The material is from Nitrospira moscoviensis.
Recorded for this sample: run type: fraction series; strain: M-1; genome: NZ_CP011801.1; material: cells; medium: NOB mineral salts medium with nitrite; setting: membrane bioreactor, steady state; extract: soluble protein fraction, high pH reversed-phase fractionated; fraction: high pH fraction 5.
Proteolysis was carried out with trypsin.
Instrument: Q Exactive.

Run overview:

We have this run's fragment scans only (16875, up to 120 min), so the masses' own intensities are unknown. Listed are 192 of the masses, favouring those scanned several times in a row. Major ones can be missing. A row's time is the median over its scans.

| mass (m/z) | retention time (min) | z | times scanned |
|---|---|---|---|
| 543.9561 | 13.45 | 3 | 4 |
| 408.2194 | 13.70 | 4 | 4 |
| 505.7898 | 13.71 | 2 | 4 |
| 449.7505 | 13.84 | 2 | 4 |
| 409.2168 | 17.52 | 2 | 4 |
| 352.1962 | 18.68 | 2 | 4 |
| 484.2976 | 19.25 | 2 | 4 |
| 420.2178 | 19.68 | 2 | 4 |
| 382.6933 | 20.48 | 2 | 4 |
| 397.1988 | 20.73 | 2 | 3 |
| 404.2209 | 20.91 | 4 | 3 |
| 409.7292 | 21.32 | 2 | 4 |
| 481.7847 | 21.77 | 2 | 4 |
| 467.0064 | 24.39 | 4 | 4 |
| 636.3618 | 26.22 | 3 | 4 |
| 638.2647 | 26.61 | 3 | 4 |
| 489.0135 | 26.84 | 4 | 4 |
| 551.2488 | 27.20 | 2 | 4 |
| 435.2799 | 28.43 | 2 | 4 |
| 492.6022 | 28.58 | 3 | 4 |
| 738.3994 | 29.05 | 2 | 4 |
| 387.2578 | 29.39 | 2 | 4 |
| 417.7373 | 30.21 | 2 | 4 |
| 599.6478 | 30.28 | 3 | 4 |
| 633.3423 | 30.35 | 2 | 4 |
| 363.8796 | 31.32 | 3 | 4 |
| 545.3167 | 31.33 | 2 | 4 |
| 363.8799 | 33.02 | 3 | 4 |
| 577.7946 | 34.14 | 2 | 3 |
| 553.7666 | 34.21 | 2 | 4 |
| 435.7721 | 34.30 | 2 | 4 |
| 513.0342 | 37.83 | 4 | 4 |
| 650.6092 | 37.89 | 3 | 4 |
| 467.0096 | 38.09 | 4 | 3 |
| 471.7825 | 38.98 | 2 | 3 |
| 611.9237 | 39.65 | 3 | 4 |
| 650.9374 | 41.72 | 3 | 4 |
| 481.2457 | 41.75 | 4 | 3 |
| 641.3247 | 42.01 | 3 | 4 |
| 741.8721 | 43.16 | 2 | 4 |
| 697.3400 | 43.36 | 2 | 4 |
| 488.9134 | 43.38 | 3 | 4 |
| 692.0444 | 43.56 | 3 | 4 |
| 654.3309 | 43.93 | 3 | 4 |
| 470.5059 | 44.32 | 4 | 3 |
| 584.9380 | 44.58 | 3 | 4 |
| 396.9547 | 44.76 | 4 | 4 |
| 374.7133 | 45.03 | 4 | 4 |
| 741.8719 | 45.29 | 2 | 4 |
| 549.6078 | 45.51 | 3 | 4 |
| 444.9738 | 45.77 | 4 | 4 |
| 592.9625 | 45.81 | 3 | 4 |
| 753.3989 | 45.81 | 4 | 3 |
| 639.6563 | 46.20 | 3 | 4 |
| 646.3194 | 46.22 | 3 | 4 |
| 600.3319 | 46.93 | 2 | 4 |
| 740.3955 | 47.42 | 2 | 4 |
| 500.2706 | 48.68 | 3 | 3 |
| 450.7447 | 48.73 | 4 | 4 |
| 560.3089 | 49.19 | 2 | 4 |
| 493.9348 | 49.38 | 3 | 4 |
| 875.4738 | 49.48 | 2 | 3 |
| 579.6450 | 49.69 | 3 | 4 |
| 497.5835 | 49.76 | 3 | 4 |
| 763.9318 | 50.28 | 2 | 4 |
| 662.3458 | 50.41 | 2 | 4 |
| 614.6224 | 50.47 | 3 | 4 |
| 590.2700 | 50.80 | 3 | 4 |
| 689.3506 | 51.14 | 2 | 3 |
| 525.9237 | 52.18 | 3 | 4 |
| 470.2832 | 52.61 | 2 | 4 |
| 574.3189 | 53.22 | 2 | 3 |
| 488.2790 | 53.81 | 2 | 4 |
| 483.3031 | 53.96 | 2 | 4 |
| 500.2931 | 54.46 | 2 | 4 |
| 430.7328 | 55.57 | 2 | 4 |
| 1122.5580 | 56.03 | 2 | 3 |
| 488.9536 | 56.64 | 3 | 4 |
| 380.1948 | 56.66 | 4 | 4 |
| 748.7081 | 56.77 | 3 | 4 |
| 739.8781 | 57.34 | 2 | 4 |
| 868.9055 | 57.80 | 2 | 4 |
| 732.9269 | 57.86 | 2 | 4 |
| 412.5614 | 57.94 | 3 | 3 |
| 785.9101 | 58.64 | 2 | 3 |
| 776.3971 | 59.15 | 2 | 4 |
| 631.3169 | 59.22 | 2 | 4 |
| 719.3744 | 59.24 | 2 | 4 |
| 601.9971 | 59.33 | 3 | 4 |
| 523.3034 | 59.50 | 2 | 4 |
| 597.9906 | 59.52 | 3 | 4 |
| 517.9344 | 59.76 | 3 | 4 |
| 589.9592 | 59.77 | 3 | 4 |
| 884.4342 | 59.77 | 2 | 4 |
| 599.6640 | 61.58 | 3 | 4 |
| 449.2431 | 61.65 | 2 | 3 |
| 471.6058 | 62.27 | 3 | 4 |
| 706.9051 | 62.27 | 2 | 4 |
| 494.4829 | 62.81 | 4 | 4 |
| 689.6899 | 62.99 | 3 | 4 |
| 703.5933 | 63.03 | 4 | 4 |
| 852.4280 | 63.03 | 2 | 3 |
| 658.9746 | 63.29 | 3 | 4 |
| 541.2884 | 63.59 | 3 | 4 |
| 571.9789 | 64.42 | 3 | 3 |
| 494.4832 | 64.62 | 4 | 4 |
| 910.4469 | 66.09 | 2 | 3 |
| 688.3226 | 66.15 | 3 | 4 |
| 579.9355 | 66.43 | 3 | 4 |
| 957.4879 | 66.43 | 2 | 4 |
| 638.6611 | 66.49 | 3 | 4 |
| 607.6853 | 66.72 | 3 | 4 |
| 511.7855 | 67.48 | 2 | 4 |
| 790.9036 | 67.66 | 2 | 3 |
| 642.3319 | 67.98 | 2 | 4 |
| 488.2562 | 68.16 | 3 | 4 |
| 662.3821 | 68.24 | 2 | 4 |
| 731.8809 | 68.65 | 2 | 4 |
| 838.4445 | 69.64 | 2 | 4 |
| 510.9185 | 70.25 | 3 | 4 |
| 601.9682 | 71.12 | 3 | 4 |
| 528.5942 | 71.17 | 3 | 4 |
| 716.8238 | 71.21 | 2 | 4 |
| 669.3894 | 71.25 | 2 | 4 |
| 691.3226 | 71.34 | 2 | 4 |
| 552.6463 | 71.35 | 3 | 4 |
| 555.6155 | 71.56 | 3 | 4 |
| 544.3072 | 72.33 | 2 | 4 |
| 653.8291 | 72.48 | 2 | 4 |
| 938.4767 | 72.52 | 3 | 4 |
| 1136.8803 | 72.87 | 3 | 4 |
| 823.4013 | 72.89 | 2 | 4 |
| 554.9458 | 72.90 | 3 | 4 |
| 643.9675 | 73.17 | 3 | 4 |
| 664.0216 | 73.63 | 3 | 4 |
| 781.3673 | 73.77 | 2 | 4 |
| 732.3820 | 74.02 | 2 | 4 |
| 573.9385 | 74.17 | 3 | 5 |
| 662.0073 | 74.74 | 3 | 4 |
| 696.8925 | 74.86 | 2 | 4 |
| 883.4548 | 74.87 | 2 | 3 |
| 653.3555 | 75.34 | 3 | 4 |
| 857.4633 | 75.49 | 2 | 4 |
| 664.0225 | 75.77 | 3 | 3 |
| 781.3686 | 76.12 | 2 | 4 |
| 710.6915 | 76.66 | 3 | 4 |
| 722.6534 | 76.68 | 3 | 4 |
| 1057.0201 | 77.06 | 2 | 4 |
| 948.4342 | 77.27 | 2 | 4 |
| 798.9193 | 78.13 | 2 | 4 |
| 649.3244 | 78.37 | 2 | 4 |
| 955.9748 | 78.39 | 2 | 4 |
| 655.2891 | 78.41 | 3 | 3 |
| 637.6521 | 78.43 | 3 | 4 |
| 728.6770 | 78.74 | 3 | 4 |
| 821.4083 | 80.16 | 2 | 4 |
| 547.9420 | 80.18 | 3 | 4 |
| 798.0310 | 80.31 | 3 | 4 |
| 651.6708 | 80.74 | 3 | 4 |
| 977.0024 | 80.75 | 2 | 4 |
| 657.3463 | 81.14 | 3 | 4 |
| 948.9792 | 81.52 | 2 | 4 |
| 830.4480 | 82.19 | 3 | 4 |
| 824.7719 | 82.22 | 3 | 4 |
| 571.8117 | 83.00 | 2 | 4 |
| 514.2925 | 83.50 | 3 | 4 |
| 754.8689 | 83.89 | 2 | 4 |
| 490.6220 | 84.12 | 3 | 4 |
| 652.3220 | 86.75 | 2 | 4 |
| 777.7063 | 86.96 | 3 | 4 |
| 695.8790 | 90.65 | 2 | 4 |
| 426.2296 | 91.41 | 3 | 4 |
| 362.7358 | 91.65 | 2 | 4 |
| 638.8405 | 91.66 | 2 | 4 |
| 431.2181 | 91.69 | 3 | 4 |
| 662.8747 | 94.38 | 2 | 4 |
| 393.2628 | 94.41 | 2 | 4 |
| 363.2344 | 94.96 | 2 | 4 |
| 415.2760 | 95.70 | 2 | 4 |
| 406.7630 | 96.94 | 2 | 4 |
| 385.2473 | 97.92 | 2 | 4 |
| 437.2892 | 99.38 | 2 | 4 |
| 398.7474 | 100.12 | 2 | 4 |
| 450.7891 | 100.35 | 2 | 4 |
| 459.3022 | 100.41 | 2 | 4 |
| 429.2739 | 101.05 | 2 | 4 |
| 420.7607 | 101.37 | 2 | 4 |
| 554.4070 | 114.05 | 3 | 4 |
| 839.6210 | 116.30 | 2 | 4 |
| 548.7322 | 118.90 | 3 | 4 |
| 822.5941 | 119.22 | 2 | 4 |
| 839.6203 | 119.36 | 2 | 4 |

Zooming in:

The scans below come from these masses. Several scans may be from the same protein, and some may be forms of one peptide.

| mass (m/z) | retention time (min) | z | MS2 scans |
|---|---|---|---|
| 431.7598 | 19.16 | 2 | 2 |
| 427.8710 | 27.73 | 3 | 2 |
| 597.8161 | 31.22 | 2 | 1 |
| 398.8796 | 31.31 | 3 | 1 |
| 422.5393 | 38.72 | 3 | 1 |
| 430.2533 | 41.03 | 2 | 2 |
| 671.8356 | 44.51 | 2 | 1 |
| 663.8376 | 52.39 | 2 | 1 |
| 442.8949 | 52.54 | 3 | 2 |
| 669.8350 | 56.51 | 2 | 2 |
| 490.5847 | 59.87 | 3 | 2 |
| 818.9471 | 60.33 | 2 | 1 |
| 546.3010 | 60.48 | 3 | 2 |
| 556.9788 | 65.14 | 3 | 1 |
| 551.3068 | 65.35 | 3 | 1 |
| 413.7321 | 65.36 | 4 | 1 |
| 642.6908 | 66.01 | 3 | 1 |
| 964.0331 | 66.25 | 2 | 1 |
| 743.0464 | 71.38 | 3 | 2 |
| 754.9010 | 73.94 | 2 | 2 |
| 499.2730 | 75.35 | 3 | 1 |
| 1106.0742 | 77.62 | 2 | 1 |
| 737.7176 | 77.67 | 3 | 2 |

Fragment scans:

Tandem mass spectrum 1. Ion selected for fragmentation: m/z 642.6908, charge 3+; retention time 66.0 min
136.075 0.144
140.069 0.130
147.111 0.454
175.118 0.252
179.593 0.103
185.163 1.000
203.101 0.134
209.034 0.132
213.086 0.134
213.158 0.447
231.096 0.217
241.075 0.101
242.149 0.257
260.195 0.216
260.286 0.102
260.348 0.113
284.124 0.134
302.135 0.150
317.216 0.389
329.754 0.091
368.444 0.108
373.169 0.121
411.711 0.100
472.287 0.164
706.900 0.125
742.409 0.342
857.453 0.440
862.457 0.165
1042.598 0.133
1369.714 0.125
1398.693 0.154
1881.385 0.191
Proposed peptide: VLTEAAINGREDNLLGLK [90%]
From: DNA-directed RNA polymerase subunit beta' (rpoC, A0A0K2G9J9)
Fragment assignments:
185.163 → a2
147.111 → y1
213.158 → b2
857.453 → y16^2
317.216 → y3
742.409 → y14^2
231.096 → TE internal
260.195 → y2
302.135 → TEA internal
213.086 → TE-18 internal
284.124 → TEA-18 internal
203.101 → TE-28 internal
373.169 → TEAA internal

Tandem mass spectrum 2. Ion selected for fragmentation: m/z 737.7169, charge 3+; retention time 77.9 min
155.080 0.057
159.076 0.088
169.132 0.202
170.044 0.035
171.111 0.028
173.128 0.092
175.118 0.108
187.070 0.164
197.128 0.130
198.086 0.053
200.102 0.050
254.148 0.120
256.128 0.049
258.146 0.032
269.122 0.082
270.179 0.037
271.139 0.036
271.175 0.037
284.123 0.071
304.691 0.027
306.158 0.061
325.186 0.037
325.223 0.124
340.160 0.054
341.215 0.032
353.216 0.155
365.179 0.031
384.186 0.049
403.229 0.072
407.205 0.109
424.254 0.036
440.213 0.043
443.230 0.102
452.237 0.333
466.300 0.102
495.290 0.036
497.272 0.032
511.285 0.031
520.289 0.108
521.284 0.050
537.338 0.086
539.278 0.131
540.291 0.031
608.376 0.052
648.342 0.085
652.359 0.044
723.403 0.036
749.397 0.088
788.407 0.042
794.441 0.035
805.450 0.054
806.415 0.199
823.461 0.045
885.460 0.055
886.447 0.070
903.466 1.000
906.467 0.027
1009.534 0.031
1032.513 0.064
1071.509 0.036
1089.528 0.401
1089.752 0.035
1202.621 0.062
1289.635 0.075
Proposed peptide: GEPVGVIAAQSIGEPGTQLTMR [99%]
From: DNA-directed RNA polymerase subunit beta' (rpoC, A0A0K2G9J9)
Fragment assignments:
903.466 → y8
1089.528 → y10
452.237 → y8^2
169.132 → PV-28 internal
806.415 → y7
187.070 → b2
353.216 → PVGV internal
539.278 → b6
197.128 → PV internal
254.148 → PVG internal
407.205 → y3
175.118 → y1
520.289 → y4
443.230 → y8-18^2
466.300 → PVGVI internal
159.076 → a2
749.397 → y6
537.338 → PVGVIA internal
648.342 → y5
1289.635 → y12
284.123 → b3
886.447 → y8-17
1032.513 → y9
1202.621 → y11
306.158 → y2
155.080 → PG internal
885.460 → y8-18
200.102 → AQ internal
256.128 → a3
384.186 → PGTQ internal
652.359 → b7
440.213 → b5
788.407 → y7-18
270.179 → GVI internal
723.403 → b8
271.139 → AAQ internal
1071.509 → y10-18
794.441 → b9
497.272 → PGTQL internal
341.215 → GVIA internal
365.179 → b4-18
511.285 → a6
1009.534 → b11
171.111 → IG internal
906.467 → y18-17^2

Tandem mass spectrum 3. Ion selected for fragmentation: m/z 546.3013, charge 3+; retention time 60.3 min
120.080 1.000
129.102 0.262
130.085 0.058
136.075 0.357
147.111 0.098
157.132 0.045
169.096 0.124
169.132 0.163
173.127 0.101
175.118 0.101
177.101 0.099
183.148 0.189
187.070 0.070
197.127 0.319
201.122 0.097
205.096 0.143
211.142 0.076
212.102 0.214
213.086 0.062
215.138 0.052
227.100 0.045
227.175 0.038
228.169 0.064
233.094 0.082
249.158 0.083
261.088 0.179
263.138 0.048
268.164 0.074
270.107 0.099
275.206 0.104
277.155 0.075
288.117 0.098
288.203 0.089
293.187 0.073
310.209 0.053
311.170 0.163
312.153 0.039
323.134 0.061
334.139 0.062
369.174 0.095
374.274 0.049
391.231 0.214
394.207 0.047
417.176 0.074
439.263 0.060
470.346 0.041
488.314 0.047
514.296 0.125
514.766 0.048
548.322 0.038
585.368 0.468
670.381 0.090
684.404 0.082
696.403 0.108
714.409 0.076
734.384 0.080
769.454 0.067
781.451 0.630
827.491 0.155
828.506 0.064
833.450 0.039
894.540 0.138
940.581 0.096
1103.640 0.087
Proposed peptide: FGETVYLLEPNVKK [99%]
From: Bifunctional uridylyltransferase/uridylyl-removing enzyme (glnD, A0A0K2GAR8)
Fragment assignments:
120.080 → Imm-F
585.368 → y5
136.075 → Imm-Y
129.102 → y1-18
311.170 → PNV internal
827.491 → y7
205.096 → b2
696.403 → y6-18
275.206 → y2
177.101 → a2
270.107 → GET-18 internal
288.117 → GET internal
147.111 → y1
940.581 → y8
1103.640 → y9
714.409 → y6
417.176 → b4-18
293.187 → y5^2
334.139 → b3
439.263 → PNVK internal
130.085 → y1-17
374.274 → y3
488.314 → y4
Probably mixed in: VPLPAVPEIR, charge 2, m/z 545.83; its peaks: y1 175.118, b2 197.127, y2 288.203, b3 310.209, y4 514.296, y6 684.404, y7 781.451, y8 894.540

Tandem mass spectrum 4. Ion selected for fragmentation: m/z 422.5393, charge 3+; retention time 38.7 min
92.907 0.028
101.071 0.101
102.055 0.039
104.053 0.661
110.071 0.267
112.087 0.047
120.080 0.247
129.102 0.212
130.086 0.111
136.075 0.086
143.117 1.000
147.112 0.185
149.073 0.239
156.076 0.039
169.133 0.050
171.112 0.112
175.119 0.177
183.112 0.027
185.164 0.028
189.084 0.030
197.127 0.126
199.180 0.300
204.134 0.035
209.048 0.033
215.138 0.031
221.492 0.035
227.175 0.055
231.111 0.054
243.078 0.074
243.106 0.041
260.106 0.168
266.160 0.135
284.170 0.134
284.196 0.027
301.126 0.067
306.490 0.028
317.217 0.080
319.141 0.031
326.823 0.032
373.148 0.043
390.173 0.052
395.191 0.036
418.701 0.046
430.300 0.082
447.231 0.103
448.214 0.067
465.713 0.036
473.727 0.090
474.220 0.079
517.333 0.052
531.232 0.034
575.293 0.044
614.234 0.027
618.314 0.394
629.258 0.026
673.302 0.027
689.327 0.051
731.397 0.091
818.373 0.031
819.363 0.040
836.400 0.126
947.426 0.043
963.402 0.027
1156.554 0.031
Proposed peptide: GLMQFNQYHK [99%]
From: Bifunctional uridylyltransferase/uridylyl-removing enzyme (glnD, A0A0K2GAR8)
Fragment assignments:
143.117 → a2
104.053 → Imm-M
110.071 → Imm-H
120.080 → Imm-F
129.102 → y1-18
147.112 → y1
260.106 → MQ internal
266.160 → y2-18
284.170 → y2
836.400 → y6
171.112 → b2
130.086 → y1-17
447.231 → y3
101.071 → Imm-Q
136.075 → Imm-Y
474.220 → y7-17^2
301.126 → YH internal
390.173 → QFN internal
689.327 → y5
418.701 → y6^2
575.293 → y4
947.426 → y7-17
243.106 → NQ internal
819.363 → y6-17
673.302 → b6-18
Probably mixed in: ILGLSADR, charge 2, m/z 422.75; its peaks: y1 175.119, b2 227.175, b3 284.196, y4 448.214, y6 618.314, y7 731.397

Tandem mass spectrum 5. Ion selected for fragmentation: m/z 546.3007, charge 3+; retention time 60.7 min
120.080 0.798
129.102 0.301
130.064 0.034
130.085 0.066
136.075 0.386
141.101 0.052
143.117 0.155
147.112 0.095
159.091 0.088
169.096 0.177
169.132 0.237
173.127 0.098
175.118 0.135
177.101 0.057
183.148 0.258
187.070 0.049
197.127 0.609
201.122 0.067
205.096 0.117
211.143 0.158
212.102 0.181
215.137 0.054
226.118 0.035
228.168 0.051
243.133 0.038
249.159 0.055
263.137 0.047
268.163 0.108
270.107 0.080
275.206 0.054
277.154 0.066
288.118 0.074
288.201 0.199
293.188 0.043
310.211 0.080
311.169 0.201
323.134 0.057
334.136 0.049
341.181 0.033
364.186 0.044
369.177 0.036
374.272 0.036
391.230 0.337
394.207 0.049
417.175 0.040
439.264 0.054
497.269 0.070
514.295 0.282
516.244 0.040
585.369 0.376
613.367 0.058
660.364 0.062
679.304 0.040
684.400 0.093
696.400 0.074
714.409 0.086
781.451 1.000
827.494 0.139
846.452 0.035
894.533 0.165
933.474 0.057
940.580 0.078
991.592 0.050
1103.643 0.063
Same precursor as scan 3 and at about the same time. Recurring here: scan 3's y2, y3, y5, y5^2, y6, y7, y8 and y9.
Proposed peptide: FGETVYLLEPNVKK [99%]
From: Bifunctional uridylyltransferase/uridylyl-removing enzyme (glnD, A0A0K2GAR8)
Fragment assignments:
120.080 → Imm-F
136.075 → Imm-Y
585.369 → y5
129.102 → y1-18
311.169 → PNV internal
827.494 → y7
205.096 → b2
147.112 → y1
714.409 → y6
270.107 → GET-18 internal
940.580 → y8
288.118 → GET internal
696.400 → y6-18
130.085 → y1-17
1103.643 → y9
177.101 → a2
275.206 → y2
439.264 → PNVK internal
334.136 → b3
364.186 → TVY internal
293.188 → y5^2
679.304 → b6-18
417.175 → b4-18
516.244 → b5-18
374.272 → y3
Probably mixed in: VPLPAVPEIR, charge 2, m/z 545.83; its peaks: y1 175.118, b2 197.127, y2 288.201, b3 310.211, y4 514.295, y5 613.367, y6 684.400, y7 781.451, y8 894.533, y9 991.592

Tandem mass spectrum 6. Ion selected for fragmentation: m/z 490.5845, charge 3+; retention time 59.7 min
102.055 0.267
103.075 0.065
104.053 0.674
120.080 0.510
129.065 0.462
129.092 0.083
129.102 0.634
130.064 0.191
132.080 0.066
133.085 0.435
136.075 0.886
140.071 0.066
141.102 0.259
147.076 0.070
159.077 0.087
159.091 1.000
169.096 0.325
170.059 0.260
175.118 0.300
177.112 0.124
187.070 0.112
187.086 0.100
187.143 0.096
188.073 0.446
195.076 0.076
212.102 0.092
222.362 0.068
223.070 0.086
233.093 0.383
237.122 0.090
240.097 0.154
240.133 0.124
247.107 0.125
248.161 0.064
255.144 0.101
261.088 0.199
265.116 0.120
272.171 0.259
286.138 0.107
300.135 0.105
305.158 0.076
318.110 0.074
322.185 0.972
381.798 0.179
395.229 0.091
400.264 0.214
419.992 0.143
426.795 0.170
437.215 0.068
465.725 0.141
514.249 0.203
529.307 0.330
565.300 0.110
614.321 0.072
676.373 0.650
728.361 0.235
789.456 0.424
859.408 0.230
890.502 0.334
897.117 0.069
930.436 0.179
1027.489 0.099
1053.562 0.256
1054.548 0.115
Proposed peptide: MEGVYTLFEKPR [99%]
From: DNA-directed RNA polymerase subunit beta' (rpoC, A0A0K2G9J9)
Fragment assignments:
136.075 → Imm-Y
104.053 → Imm-M
676.373 → y5
120.080 → Imm-F
789.456 → y6
233.093 → a2
890.502 → y7
529.307 → y4
175.118 → y1
102.055 → Imm-E
272.171 → y2
1053.562 → y8
400.264 → y3
261.088 → b2
286.138 → EGV internal
255.144 → y2-17
395.229 → y6^2
318.110 → b3

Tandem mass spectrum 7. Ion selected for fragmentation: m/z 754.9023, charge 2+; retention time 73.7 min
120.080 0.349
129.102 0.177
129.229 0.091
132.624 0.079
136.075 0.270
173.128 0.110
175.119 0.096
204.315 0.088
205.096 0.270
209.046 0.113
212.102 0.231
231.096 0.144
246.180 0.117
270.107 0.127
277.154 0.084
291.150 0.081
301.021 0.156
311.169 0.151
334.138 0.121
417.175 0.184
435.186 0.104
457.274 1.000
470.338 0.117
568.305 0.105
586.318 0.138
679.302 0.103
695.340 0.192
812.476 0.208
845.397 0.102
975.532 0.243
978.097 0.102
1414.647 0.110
Against scan 5, this peptide measures about 128.09 Da lighter. Shared peaks include that scan's b2 and b3. Moved by the same mass: scan 5's y3 to 246.180 (y2 here), y5 to 457.274 (y4 here), y6 to 586.318 (y5 here), y8 to 812.476 (y7 here).
Proposed peptide: FGETVYLLEPNVK [99%]
From: Bifunctional uridylyltransferase/uridylyl-removing enzyme (glnD, A0A0K2GAR8)
Fragment assignments:
457.274 → y4
120.080 → Imm-F
205.096 → b2
136.075 → Imm-Y
212.102 → PN internal
812.476 → y7
417.175 → b4-18
129.102 → y1-18
311.169 → PNV internal
231.096 → ET internal
586.318 → y5
334.138 → b3
246.180 → y2
568.305 → y5-18
435.186 → b4
679.302 → b6-18
277.154 → YL internal

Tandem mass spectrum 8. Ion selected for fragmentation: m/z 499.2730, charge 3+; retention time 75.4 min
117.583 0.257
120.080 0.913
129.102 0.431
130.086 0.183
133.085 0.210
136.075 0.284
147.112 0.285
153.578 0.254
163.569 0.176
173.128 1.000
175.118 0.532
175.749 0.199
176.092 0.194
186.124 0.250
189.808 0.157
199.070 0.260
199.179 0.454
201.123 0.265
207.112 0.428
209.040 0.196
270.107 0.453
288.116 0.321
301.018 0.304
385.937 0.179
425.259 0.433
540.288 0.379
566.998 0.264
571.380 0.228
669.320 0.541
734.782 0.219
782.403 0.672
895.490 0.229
Proposed peptide: LSIDTALLEDIHR [99%]
From: Bifunctional uridylyltransferase/uridylyl-removing enzyme (glnD, A0A0K2GAR8)
Fragment assignments:
173.128 → a2
782.403 → y6
669.320 → y5
175.118 → y1
270.107 → DTA-18 internal
425.259 → y3
540.288 → y4
288.116 → DTA internal
201.123 → b2
895.490 → y7

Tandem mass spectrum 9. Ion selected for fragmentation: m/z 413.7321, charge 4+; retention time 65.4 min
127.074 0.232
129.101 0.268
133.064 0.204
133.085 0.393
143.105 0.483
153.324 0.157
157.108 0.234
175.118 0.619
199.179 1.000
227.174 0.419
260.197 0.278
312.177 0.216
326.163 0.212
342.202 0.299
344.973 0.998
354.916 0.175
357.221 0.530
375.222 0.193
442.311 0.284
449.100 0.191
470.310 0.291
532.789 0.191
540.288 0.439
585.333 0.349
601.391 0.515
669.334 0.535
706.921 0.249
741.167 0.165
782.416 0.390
Compared with scan 8, this peptide measures about 156.10 Da heavier. The peaks in common include that scan's y1, y4, y5 and y6. Moved by the same mass: that scan's b2 to 357.221 (b3 here).
Proposed peptide: RLSIDTALLEDIHR [99%]
From: Bifunctional uridylyltransferase/uridylyl-removing enzyme (glnD, A0A0K2GAR8)
Fragment assignments:
175.118 → y1
669.334 → y5
357.221 → b3
540.288 → y4
782.416 → y6
585.333 → b5
470.310 → b4
442.311 → a4
157.108 → y1-18
312.177 → y2
326.163 → y5-18^2

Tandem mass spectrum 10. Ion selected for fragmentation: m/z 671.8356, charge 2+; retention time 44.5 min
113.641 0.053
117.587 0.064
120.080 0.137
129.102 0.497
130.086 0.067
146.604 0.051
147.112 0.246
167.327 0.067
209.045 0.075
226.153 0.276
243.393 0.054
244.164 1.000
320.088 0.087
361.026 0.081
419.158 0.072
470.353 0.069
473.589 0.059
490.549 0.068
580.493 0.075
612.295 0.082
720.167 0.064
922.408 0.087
Proposed peptide: M(+15.99)GDVKEYFIPK [90%]
From: DNA-directed RNA polymerase subunit beta' (rpoC, A0A0K2G9J9)
Fragment assignments:
244.164 → y2
129.102 → y1-18
226.153 → y2-18
147.112 → y1
120.080 → Imm-F
320.088 → b3
612.295 → b6-64
419.158 → b4
130.086 → y1-17

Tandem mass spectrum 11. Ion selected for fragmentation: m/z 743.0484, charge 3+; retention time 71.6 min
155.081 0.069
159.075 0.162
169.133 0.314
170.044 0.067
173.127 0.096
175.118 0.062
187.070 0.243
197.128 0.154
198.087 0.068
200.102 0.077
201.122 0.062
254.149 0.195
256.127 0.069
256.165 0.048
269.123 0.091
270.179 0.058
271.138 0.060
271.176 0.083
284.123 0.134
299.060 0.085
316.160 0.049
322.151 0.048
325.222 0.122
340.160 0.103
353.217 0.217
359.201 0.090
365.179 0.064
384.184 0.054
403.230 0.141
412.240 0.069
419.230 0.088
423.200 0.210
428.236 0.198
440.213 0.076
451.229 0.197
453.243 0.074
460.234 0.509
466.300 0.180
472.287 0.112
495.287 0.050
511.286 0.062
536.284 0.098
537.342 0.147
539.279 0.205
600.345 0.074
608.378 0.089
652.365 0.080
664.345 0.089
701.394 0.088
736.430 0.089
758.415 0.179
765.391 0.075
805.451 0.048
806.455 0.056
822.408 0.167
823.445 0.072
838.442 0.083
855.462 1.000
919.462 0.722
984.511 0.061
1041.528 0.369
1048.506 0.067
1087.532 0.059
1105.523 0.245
Relative to scan 2, the neutral mass is about 15.99 Da heavier. Shared peaks include scan 2's b2, b3, b5, b6, b7 and y1. Shifted by that mass: that scan's y2 to 322.151, y3 to 423.200, y4 to 536.284, y5 to 664.345, y6 to 765.391.
Proposed peptide: GEPVGVIAAQSIGEPGTQLTM(+15.99)R [99%]
From: DNA-directed RNA polymerase subunit beta' (rpoC, A0A0K2G9J9)
Fragment assignments:
855.462 → y8-64
919.462 → y8
460.234 → y8^2
1041.528 → y10-64
1105.523 → y10
187.070 → b2
353.217 → PVGV internal
423.200 → y3
539.279 → b6
428.236 → y8-64^2
451.229 → y8-18^2
254.149 → PVG internal
466.300 → PVGVI internal
758.415 → y7-64
822.408 → y7
159.075 → a2
284.123 → b3
472.287 → y4-64
536.284 → y4
359.201 → y3-64
664.345 → y5
701.394 → y6-64
652.365 → b7
440.213 → b5
765.391 → y6
600.345 → y5-64
256.127 → a3
1048.506 → y9
365.179 → b4-18
175.118 → y1
511.286 → a6
984.511 → y9-64
271.138 → AAQ internal
270.179 → GVI internal
384.184 → PGTQ internal
256.165 → VGV internal
322.151 → y2

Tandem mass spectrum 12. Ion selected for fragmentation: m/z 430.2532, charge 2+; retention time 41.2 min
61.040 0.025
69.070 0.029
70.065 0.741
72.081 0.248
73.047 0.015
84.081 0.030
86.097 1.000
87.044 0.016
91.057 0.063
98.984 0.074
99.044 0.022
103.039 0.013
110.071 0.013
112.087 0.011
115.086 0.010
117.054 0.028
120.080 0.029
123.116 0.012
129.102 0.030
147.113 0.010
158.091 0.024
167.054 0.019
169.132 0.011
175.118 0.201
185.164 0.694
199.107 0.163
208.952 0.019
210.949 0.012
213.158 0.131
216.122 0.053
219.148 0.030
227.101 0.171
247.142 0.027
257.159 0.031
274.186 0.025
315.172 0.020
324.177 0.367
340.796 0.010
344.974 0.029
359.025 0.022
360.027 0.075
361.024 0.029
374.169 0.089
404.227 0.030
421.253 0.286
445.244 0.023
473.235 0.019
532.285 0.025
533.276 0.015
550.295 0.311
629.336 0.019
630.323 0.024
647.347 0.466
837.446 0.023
Proposed peptide: IVPEFVR [99%]
From: Bifunctional uridylyltransferase/uridylyl-removing enzyme (glnD, A0A0K2GAR8)
Fragment assignments:
86.097 → Imm-L/I
70.065 → Imm-P
185.164 → a2
647.347 → y5
324.177 → y5^2
550.295 → y4
421.253 → y3
72.081 → Imm-V
175.118 → y1
227.101 → PE internal
199.107 → PE-28 internal
213.158 → b2
374.169 → PEF internal
257.159 → y2-17
404.227 → y3-17
219.148 → FV-28 internal
120.080 → Imm-F
247.142 → FV internal
274.186 → y2
532.285 → y4-18
630.323 → y5-17
158.091 → y1-17
315.172 → y5-18^2
629.336 → y5-18
473.235 → VPEF internal
112.087 → Imm-R-17

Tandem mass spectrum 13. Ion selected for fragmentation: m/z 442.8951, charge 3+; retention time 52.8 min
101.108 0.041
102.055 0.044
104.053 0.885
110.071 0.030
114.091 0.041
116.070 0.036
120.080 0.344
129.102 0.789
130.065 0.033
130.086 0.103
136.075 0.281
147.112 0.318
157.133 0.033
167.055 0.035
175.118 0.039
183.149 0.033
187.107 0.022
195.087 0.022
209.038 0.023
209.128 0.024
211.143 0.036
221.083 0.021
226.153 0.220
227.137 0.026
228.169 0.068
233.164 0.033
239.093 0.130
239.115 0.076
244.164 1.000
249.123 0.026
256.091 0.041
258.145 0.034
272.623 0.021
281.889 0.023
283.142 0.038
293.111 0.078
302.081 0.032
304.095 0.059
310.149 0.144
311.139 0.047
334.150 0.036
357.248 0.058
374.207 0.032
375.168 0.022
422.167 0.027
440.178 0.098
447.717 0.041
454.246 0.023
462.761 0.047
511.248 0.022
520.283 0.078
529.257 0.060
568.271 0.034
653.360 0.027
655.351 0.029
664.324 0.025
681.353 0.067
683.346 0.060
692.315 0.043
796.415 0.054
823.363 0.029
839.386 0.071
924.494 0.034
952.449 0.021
Relative to scan 10, the neutral mass is about 15.99 Da lighter. Recurring here: that scan's y1 and y2. Shifted by that mass: scan 10's b3 to 304.095.
Proposed peptide: MGDVKEYFIPK [99%]
From: DNA-directed RNA polymerase subunit beta' (rpoC, A0A0K2G9J9)
Fragment assignments:
244.164 → y2
104.053 → Imm-M
129.102 → y1-18
120.080 → Imm-F
147.112 → y1
136.075 → Imm-Y
226.153 → y2-18
130.086 → y1-17
440.178 → EYF internal
293.111 → EY internal
228.169 → VK internal
304.095 → b3
357.248 → y3
796.415 → y6
462.761 → y7^2
311.139 → YF internal
102.055 → Imm-E
101.108 → Imm-K
283.142 → YF-28 internal
211.143 → IP internal
258.145 → KE internal
568.271 → KEYF internal
183.149 → IP-28 internal
823.363 → b7
422.167 → EYF-18 internal
227.137 → y2-17
454.246 → y7-17^2

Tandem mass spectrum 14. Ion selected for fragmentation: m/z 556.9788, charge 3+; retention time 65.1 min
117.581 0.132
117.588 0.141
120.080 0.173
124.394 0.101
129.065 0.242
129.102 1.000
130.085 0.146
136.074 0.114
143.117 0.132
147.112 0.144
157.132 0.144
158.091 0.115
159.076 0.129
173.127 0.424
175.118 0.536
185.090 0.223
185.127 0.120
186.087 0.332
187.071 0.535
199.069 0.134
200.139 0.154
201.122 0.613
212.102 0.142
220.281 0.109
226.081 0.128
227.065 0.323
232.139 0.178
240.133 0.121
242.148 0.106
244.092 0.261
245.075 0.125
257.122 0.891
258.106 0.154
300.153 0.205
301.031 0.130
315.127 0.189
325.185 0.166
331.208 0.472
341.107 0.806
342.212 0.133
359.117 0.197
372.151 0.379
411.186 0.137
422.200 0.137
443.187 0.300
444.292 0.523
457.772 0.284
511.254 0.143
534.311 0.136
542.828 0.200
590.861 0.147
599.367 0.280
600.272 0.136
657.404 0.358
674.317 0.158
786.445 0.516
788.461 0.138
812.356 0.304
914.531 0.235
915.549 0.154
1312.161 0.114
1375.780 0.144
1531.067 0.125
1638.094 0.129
Proposed peptide: EDNLLGLKENVIVGR [99%]
From: DNA-directed RNA polymerase subunit beta' (rpoC, A0A0K2G9J9)
Fragment assignments:
341.107 → b3-18
175.118 → y1
444.292 → y4
786.445 → y7
331.208 → y3
657.404 → y6
227.065 → b2-18
457.772 → y8^2
599.367 → y11^2
914.531 → y8
542.828 → y10^2
359.117 → b3
232.139 → y2
590.861 → y11-17^2
534.311 → y10-17^2
245.075 → b2
158.091 → y1-17

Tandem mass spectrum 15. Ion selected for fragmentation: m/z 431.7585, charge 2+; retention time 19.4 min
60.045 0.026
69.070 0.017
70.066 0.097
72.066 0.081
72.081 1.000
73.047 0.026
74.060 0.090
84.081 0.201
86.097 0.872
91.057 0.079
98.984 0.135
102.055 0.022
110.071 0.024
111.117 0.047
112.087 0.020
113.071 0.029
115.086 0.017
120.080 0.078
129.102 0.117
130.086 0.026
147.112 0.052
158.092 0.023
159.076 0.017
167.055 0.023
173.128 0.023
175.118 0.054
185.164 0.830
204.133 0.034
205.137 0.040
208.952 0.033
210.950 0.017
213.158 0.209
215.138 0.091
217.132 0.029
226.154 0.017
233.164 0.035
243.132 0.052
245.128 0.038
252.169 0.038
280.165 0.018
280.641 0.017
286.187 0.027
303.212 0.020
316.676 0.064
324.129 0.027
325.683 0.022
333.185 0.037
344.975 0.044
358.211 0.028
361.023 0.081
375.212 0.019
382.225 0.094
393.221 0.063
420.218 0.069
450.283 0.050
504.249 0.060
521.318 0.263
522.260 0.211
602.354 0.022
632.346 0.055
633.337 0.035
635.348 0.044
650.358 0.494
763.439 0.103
Proposed peptide: VLEAFRK [99%]
From: DNA-directed RNA polymerase subunit beta' (rpoC, A0A0K2G9J9)
Fragment assignments:
72.081 → Imm-V
86.097 → Imm-L/I
185.164 → a2
650.358 → y5
521.318 → y4
213.158 → b2
84.081 → Imm-K-17
129.102 → y1-18
763.439 → y6
382.225 → y6^2
215.138 → LE-28 internal
120.080 → Imm-F
316.676 → y5-18^2
632.346 → y5-18
243.132 → LE internal
147.112 → y1
450.283 → y3
633.337 → y5-17
286.187 → y2-17
130.086 → y1-17
102.055 → Imm-E
325.683 → y5^2
112.087 → Imm-R-17
303.212 → y2
375.212 → AFR internal

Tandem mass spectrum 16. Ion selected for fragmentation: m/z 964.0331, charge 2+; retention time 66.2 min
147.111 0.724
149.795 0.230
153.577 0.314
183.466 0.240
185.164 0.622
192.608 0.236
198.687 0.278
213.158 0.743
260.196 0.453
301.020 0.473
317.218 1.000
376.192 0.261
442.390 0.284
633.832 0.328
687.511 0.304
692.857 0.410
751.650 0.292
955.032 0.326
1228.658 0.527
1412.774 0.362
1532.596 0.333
Proposed peptide: VLTEAAINGREDNLLGLK as its M+1 isotope [90%]
From: DNA-directed RNA polymerase subunit beta' (rpoC, A0A0K2G9J9)
Fragment assignments:
317.218 → y3
213.158 → b2
147.111 → y1
185.164 → a2
1228.658 → y11
260.196 → y2
1412.774 → y13
955.032 → parent-17^2

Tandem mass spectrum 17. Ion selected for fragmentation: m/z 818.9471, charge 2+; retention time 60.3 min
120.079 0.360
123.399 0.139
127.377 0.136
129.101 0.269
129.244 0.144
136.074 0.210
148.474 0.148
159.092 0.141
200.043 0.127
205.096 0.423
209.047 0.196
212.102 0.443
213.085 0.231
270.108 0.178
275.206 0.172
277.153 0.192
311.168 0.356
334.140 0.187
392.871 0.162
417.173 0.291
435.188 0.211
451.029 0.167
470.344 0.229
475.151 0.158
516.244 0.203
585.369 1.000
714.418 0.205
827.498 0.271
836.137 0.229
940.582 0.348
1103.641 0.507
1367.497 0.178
Same neutral mass as scan 5, in a different charge state and at about the same time. Recurring here: that scan's b2, b3, y2, y5, y6, y7, y8 and y9.
Proposed peptide: FGETVYLLEPNVKK [99%]
From: Bifunctional uridylyltransferase/uridylyl-removing enzyme (glnD, A0A0K2GAR8)
Fragment assignments:
585.369 → y5
1103.641 → y9
212.102 → PN internal
205.096 → b2
120.079 → Imm-F
940.582 → y8
417.173 → b4-18
827.498 → y7
129.101 → y1-18
435.188 → b4
136.074 → Imm-Y
714.418 → y6
516.244 → b5-18
277.153 → YL internal
334.140 → b3
275.206 → y2

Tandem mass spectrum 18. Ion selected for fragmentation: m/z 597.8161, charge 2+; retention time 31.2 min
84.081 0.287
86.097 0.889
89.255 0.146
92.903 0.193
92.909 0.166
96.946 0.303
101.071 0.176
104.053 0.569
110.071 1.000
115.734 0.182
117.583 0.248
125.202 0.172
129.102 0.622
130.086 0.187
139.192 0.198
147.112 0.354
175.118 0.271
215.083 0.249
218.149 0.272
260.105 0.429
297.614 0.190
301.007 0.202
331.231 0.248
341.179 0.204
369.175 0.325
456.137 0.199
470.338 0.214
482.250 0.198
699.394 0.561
Proposed peptide: GAMVHPGDVLAK [90%]
From: DNA-directed RNA polymerase subunit beta' (rpoC, A0A0K2G9J9)
Fragment assignments:
110.071 → Imm-H
86.097 → Imm-L/I
129.102 → y1-18
104.053 → Imm-M
699.394 → y7
260.105 → b3
147.112 → y1
369.175 → PGDV internal
84.081 → Imm-K-17
218.149 → y2
331.231 → y3
130.086 → y1-17
101.071 → a2

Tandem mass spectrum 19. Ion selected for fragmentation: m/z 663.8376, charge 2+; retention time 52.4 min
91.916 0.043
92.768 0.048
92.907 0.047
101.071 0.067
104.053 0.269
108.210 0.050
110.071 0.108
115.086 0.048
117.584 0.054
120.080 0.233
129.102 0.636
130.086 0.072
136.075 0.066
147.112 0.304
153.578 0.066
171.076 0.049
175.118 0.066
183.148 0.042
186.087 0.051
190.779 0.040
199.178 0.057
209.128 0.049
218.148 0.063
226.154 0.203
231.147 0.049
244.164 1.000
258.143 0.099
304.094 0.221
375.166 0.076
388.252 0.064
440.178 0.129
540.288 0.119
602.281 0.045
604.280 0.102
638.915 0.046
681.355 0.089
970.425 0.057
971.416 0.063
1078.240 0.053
Same neutral mass as scan 13, in a different charge state and at about the same time. Recurring here: that scan's b3, y1 and y2.
Proposed peptide: MGDVKEYFIPK [90%]
From: DNA-directed RNA polymerase subunit beta' (rpoC, A0A0K2G9J9)
Fragment assignments:
244.164 → y2
129.102 → y1-18
147.112 → y1
104.053 → Imm-M
120.080 → Imm-F
304.094 → b3
226.154 → y2-18
440.178 → EYF internal
258.143 → KE internal
130.086 → y1-17
136.075 → Imm-Y
970.425 → b8

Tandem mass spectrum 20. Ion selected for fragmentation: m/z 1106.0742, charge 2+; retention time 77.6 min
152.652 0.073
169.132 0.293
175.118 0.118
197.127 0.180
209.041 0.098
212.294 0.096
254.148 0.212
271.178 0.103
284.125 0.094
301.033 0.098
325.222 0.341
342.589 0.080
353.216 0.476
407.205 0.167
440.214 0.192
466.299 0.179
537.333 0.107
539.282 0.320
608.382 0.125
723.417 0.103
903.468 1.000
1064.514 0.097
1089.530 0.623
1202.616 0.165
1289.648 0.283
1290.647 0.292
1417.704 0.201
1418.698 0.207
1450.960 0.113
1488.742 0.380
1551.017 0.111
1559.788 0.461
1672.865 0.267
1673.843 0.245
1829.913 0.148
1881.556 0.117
The same neutral mass as scan 2, at another charge and at about the same time. Shared peaks include scan 2's b5, b6, y1, y3, y8, y10, y11 and y12.
Proposed peptide: GEPVGVIAAQSIGEPGTQLTMR [99%]
From: DNA-directed RNA polymerase subunit beta' (rpoC, A0A0K2G9J9)
Fragment assignments:
903.468 → y8
1089.530 → y10
353.216 → PVGV internal
1559.788 → y15
1488.742 → y14
539.282 → b6
169.132 → PV-28 internal
1290.647 → y12 iso1
1289.648 → y12
1672.865 → y16
1673.843 → b18-18
254.148 → PVG internal
1418.698 → y13 iso1
1417.704 → y13
440.214 → b5
197.127 → PV internal
466.299 → PVGVI internal
407.205 → y3
1202.616 → y11
175.118 → y1
284.125 → b3

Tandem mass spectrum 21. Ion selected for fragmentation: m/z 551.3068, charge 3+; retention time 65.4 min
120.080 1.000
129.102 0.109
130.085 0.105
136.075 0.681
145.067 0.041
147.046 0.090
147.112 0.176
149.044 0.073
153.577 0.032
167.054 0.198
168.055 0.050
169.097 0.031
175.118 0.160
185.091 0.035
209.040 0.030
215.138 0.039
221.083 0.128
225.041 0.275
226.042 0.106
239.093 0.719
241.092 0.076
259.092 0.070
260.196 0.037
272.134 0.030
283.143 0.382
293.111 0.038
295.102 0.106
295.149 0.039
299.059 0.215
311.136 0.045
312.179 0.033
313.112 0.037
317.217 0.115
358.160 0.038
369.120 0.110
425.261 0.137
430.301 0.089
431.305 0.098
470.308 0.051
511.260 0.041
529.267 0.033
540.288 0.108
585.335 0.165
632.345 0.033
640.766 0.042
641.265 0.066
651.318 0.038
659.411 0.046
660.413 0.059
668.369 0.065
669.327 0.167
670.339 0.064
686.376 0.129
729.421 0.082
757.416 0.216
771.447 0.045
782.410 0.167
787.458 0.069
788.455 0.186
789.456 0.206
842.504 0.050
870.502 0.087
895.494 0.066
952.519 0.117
The same neutral mass as scan 9, in a different charge state and at about the same time. Shared peaks include that scan's b4, b5, y1, y2, y4, y5 and y6.
Proposed peptide: RLSIDTALLEDIHR [99%]
From: Bifunctional uridylyltransferase/uridylyl-removing enzyme (glnD, A0A0K2GAR8)
Fragment assignments:
757.416 → b7
782.410 → y6
669.327 → y5
585.335 → b5
175.118 → y1
425.261 → y3
686.376 → b6
540.288 → y4
870.502 → b8
729.421 → a7
895.494 → y7
668.369 → b6-18
470.308 → b4
842.504 → a8
295.149 → y2-17
651.318 → y5-18
312.179 → y2

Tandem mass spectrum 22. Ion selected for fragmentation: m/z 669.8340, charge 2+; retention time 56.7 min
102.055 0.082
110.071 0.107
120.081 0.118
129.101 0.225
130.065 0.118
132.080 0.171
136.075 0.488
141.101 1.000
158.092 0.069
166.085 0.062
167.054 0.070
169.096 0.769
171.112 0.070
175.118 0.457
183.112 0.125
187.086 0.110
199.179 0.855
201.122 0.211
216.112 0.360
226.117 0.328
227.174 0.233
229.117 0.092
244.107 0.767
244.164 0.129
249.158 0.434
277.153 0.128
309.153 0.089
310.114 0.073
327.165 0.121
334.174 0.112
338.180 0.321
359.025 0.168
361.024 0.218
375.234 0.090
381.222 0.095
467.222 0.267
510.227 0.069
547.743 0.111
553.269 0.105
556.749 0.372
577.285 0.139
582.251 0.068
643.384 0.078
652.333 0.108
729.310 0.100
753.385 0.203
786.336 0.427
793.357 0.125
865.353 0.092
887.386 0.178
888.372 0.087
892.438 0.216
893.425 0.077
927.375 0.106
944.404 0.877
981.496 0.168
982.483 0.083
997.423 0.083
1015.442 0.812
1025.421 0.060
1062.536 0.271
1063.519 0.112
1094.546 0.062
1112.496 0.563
Proposed peptide: LIPAGTGFDEYR [99%]
From: DNA-directed RNA polymerase subunit beta' (rpoC, A0A0K2G9J9)
Fragment assignments:
141.101 → PA-28 internal
944.404 → y8
199.179 → a2
1015.442 → y9
169.096 → PA internal
1112.496 → y10
136.075 → Imm-Y
175.118 → y1
786.336 → y6
556.749 → y10^2
226.117 → PAG internal
338.180 → y2
467.222 → y3
227.174 → b2
887.386 → y7
327.165 → PAGT internal
120.081 → Imm-F
547.743 → y10-18^2
927.375 → y8-17
729.310 → y5
997.423 → y9-18
102.055 → Imm-E
158.092 → y1-17
582.251 → y4

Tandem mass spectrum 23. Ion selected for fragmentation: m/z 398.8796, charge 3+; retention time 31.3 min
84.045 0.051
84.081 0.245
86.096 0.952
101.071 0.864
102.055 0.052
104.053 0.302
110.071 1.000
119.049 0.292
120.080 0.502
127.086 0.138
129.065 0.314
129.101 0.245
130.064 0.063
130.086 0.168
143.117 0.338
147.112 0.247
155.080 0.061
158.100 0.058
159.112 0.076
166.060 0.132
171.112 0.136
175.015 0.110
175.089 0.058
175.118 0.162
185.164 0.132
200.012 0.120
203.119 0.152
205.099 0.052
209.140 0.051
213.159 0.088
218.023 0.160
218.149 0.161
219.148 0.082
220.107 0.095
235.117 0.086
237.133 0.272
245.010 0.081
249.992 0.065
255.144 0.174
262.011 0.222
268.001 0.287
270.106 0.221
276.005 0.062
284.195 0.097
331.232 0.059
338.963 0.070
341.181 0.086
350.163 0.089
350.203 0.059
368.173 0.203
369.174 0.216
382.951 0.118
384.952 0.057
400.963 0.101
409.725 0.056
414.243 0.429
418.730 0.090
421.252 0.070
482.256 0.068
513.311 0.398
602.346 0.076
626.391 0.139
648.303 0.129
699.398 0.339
The same neutral mass as scan 18, at another charge and at about the same time. The peaks in common include that scan's y1, y2, y3 and y7.
Proposed peptide: GAMVHPGDVLAK [99%]
From: DNA-directed RNA polymerase subunit beta' (rpoC, A0A0K2G9J9)
Fragment assignments:
110.071 → Imm-H
86.096 → Imm-L/I
101.071 → a2
699.398 → y7
129.065 → b2
104.053 → Imm-M
147.112 → y1
129.101 → y1-18
84.081 → Imm-K-17
270.106 → PGD internal
369.174 → PGDV internal
368.173 → MVH internal
130.086 → y1-17
218.149 → y2
418.730 → y8^2
602.346 → y6
482.256 → PGDVL internal
350.203 → y7^2
331.232 → y3
409.725 → y8-18^2
Probably mixed in: GLIVAAPR, charge 2, m/z 398.75; its peaks: b2 171.112, y1 175.118, b3 284.195, y4 414.243, y5 513.311, y6 626.391

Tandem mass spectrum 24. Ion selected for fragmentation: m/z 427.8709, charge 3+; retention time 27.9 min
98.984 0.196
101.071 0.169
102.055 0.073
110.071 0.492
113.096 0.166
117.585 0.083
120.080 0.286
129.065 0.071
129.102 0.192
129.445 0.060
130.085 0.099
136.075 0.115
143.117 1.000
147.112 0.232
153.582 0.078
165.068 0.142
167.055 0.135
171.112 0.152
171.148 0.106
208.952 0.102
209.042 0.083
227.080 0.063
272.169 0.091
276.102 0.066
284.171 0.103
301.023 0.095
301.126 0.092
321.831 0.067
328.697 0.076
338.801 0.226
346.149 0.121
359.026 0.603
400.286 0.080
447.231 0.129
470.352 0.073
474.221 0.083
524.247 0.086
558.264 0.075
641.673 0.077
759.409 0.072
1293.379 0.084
Relative to scan 4, the neutral mass is about 15.99 Da heavier. Shared peaks include scan 4's b2, y1, y2 and y3.
Proposed peptide: GLM(+15.99)QFNQYHK [90%]
From: Bifunctional uridylyltransferase/uridylyl-removing enzyme (glnD, A0A0K2GAR8)
Fragment assignments:
143.117 → a2
110.071 → Imm-H
120.080 → Imm-F
147.112 → y1
129.102 → y1-18
101.071 → Imm-Q
171.112 → b2
447.231 → y3
136.075 → Imm-Y
284.171 → y2
130.085 → y1-17
474.221 → y7-17^2
558.264 → y4-17
276.102 → M(+15.99)Q internal

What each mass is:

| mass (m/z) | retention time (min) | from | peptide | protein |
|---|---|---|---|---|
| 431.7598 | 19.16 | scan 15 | VLEAFRK | rpoC |
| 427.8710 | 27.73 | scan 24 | GLM(+15.99)QFNQYHK | glnD |
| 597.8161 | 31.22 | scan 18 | GAMVHPGDVLAK | rpoC |
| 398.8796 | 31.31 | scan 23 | GAMVHPGDVLAK | rpoC |
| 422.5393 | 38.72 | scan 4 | GLMQFNQYHK | glnD |
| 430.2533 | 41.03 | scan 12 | IVPEFVR | glnD |
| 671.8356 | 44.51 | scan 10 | M(+15.99)GDVKEYFIPK | rpoC |
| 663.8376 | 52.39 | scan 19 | MGDVKEYFIPK | rpoC |
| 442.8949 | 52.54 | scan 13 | MGDVKEYFIPK | rpoC |
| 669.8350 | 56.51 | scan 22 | LIPAGTGFDEYR | rpoC |
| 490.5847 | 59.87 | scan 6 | MEGVYTLFEKPR | rpoC |
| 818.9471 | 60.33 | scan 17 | FGETVYLLEPNVKK | glnD |
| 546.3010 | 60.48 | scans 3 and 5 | FGETVYLLEPNVKK | glnD |
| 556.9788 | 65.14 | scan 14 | EDNLLGLKENVIVGR | rpoC |
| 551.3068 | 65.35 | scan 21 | RLSIDTALLEDIHR | glnD |
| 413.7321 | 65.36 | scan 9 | RLSIDTALLEDIHR | glnD |
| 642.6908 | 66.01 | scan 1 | VLTEAAINGREDNLLGLK | rpoC |
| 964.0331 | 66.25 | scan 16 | VLTEAAINGREDNLLGLK as its M+1 isotope | rpoC |
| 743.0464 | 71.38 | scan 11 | GEPVGVIAAQSIGEPGTQLTM(+15.99)R | rpoC |
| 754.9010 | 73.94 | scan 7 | FGETVYLLEPNVK | glnD |
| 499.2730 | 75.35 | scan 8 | LSIDTALLEDIHR | glnD |
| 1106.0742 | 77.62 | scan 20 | GEPVGVIAAQSIGEPGTQLTMR | rpoC |
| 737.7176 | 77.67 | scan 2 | GEPVGVIAAQSIGEPGTQLTMR | rpoC |

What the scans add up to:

- Scans 1, 2, 6, 10, 11, 13, 14, 15, 16, 18, 19, 20, 22 and 23: 8 peptides of DNA-directed RNA polymerase subunit beta' (rpoC, A0A0K2G9J9). These scans cover residues 1-12, 224-230, 894-915, 1102-1113, 1171-1181 and 1320-1356 of its 1395 residues.
- Scans 3, 4, 5, 7, 8, 9, 12, 17, 21 and 24: 6 peptides of Bifunctional uridylyltransferase/uridylyl-removing enzyme (glnD, A0A0K2GAR8). These scans cover residues 108-114, 198-211, 382-395 and 448-457 of its 891 residues.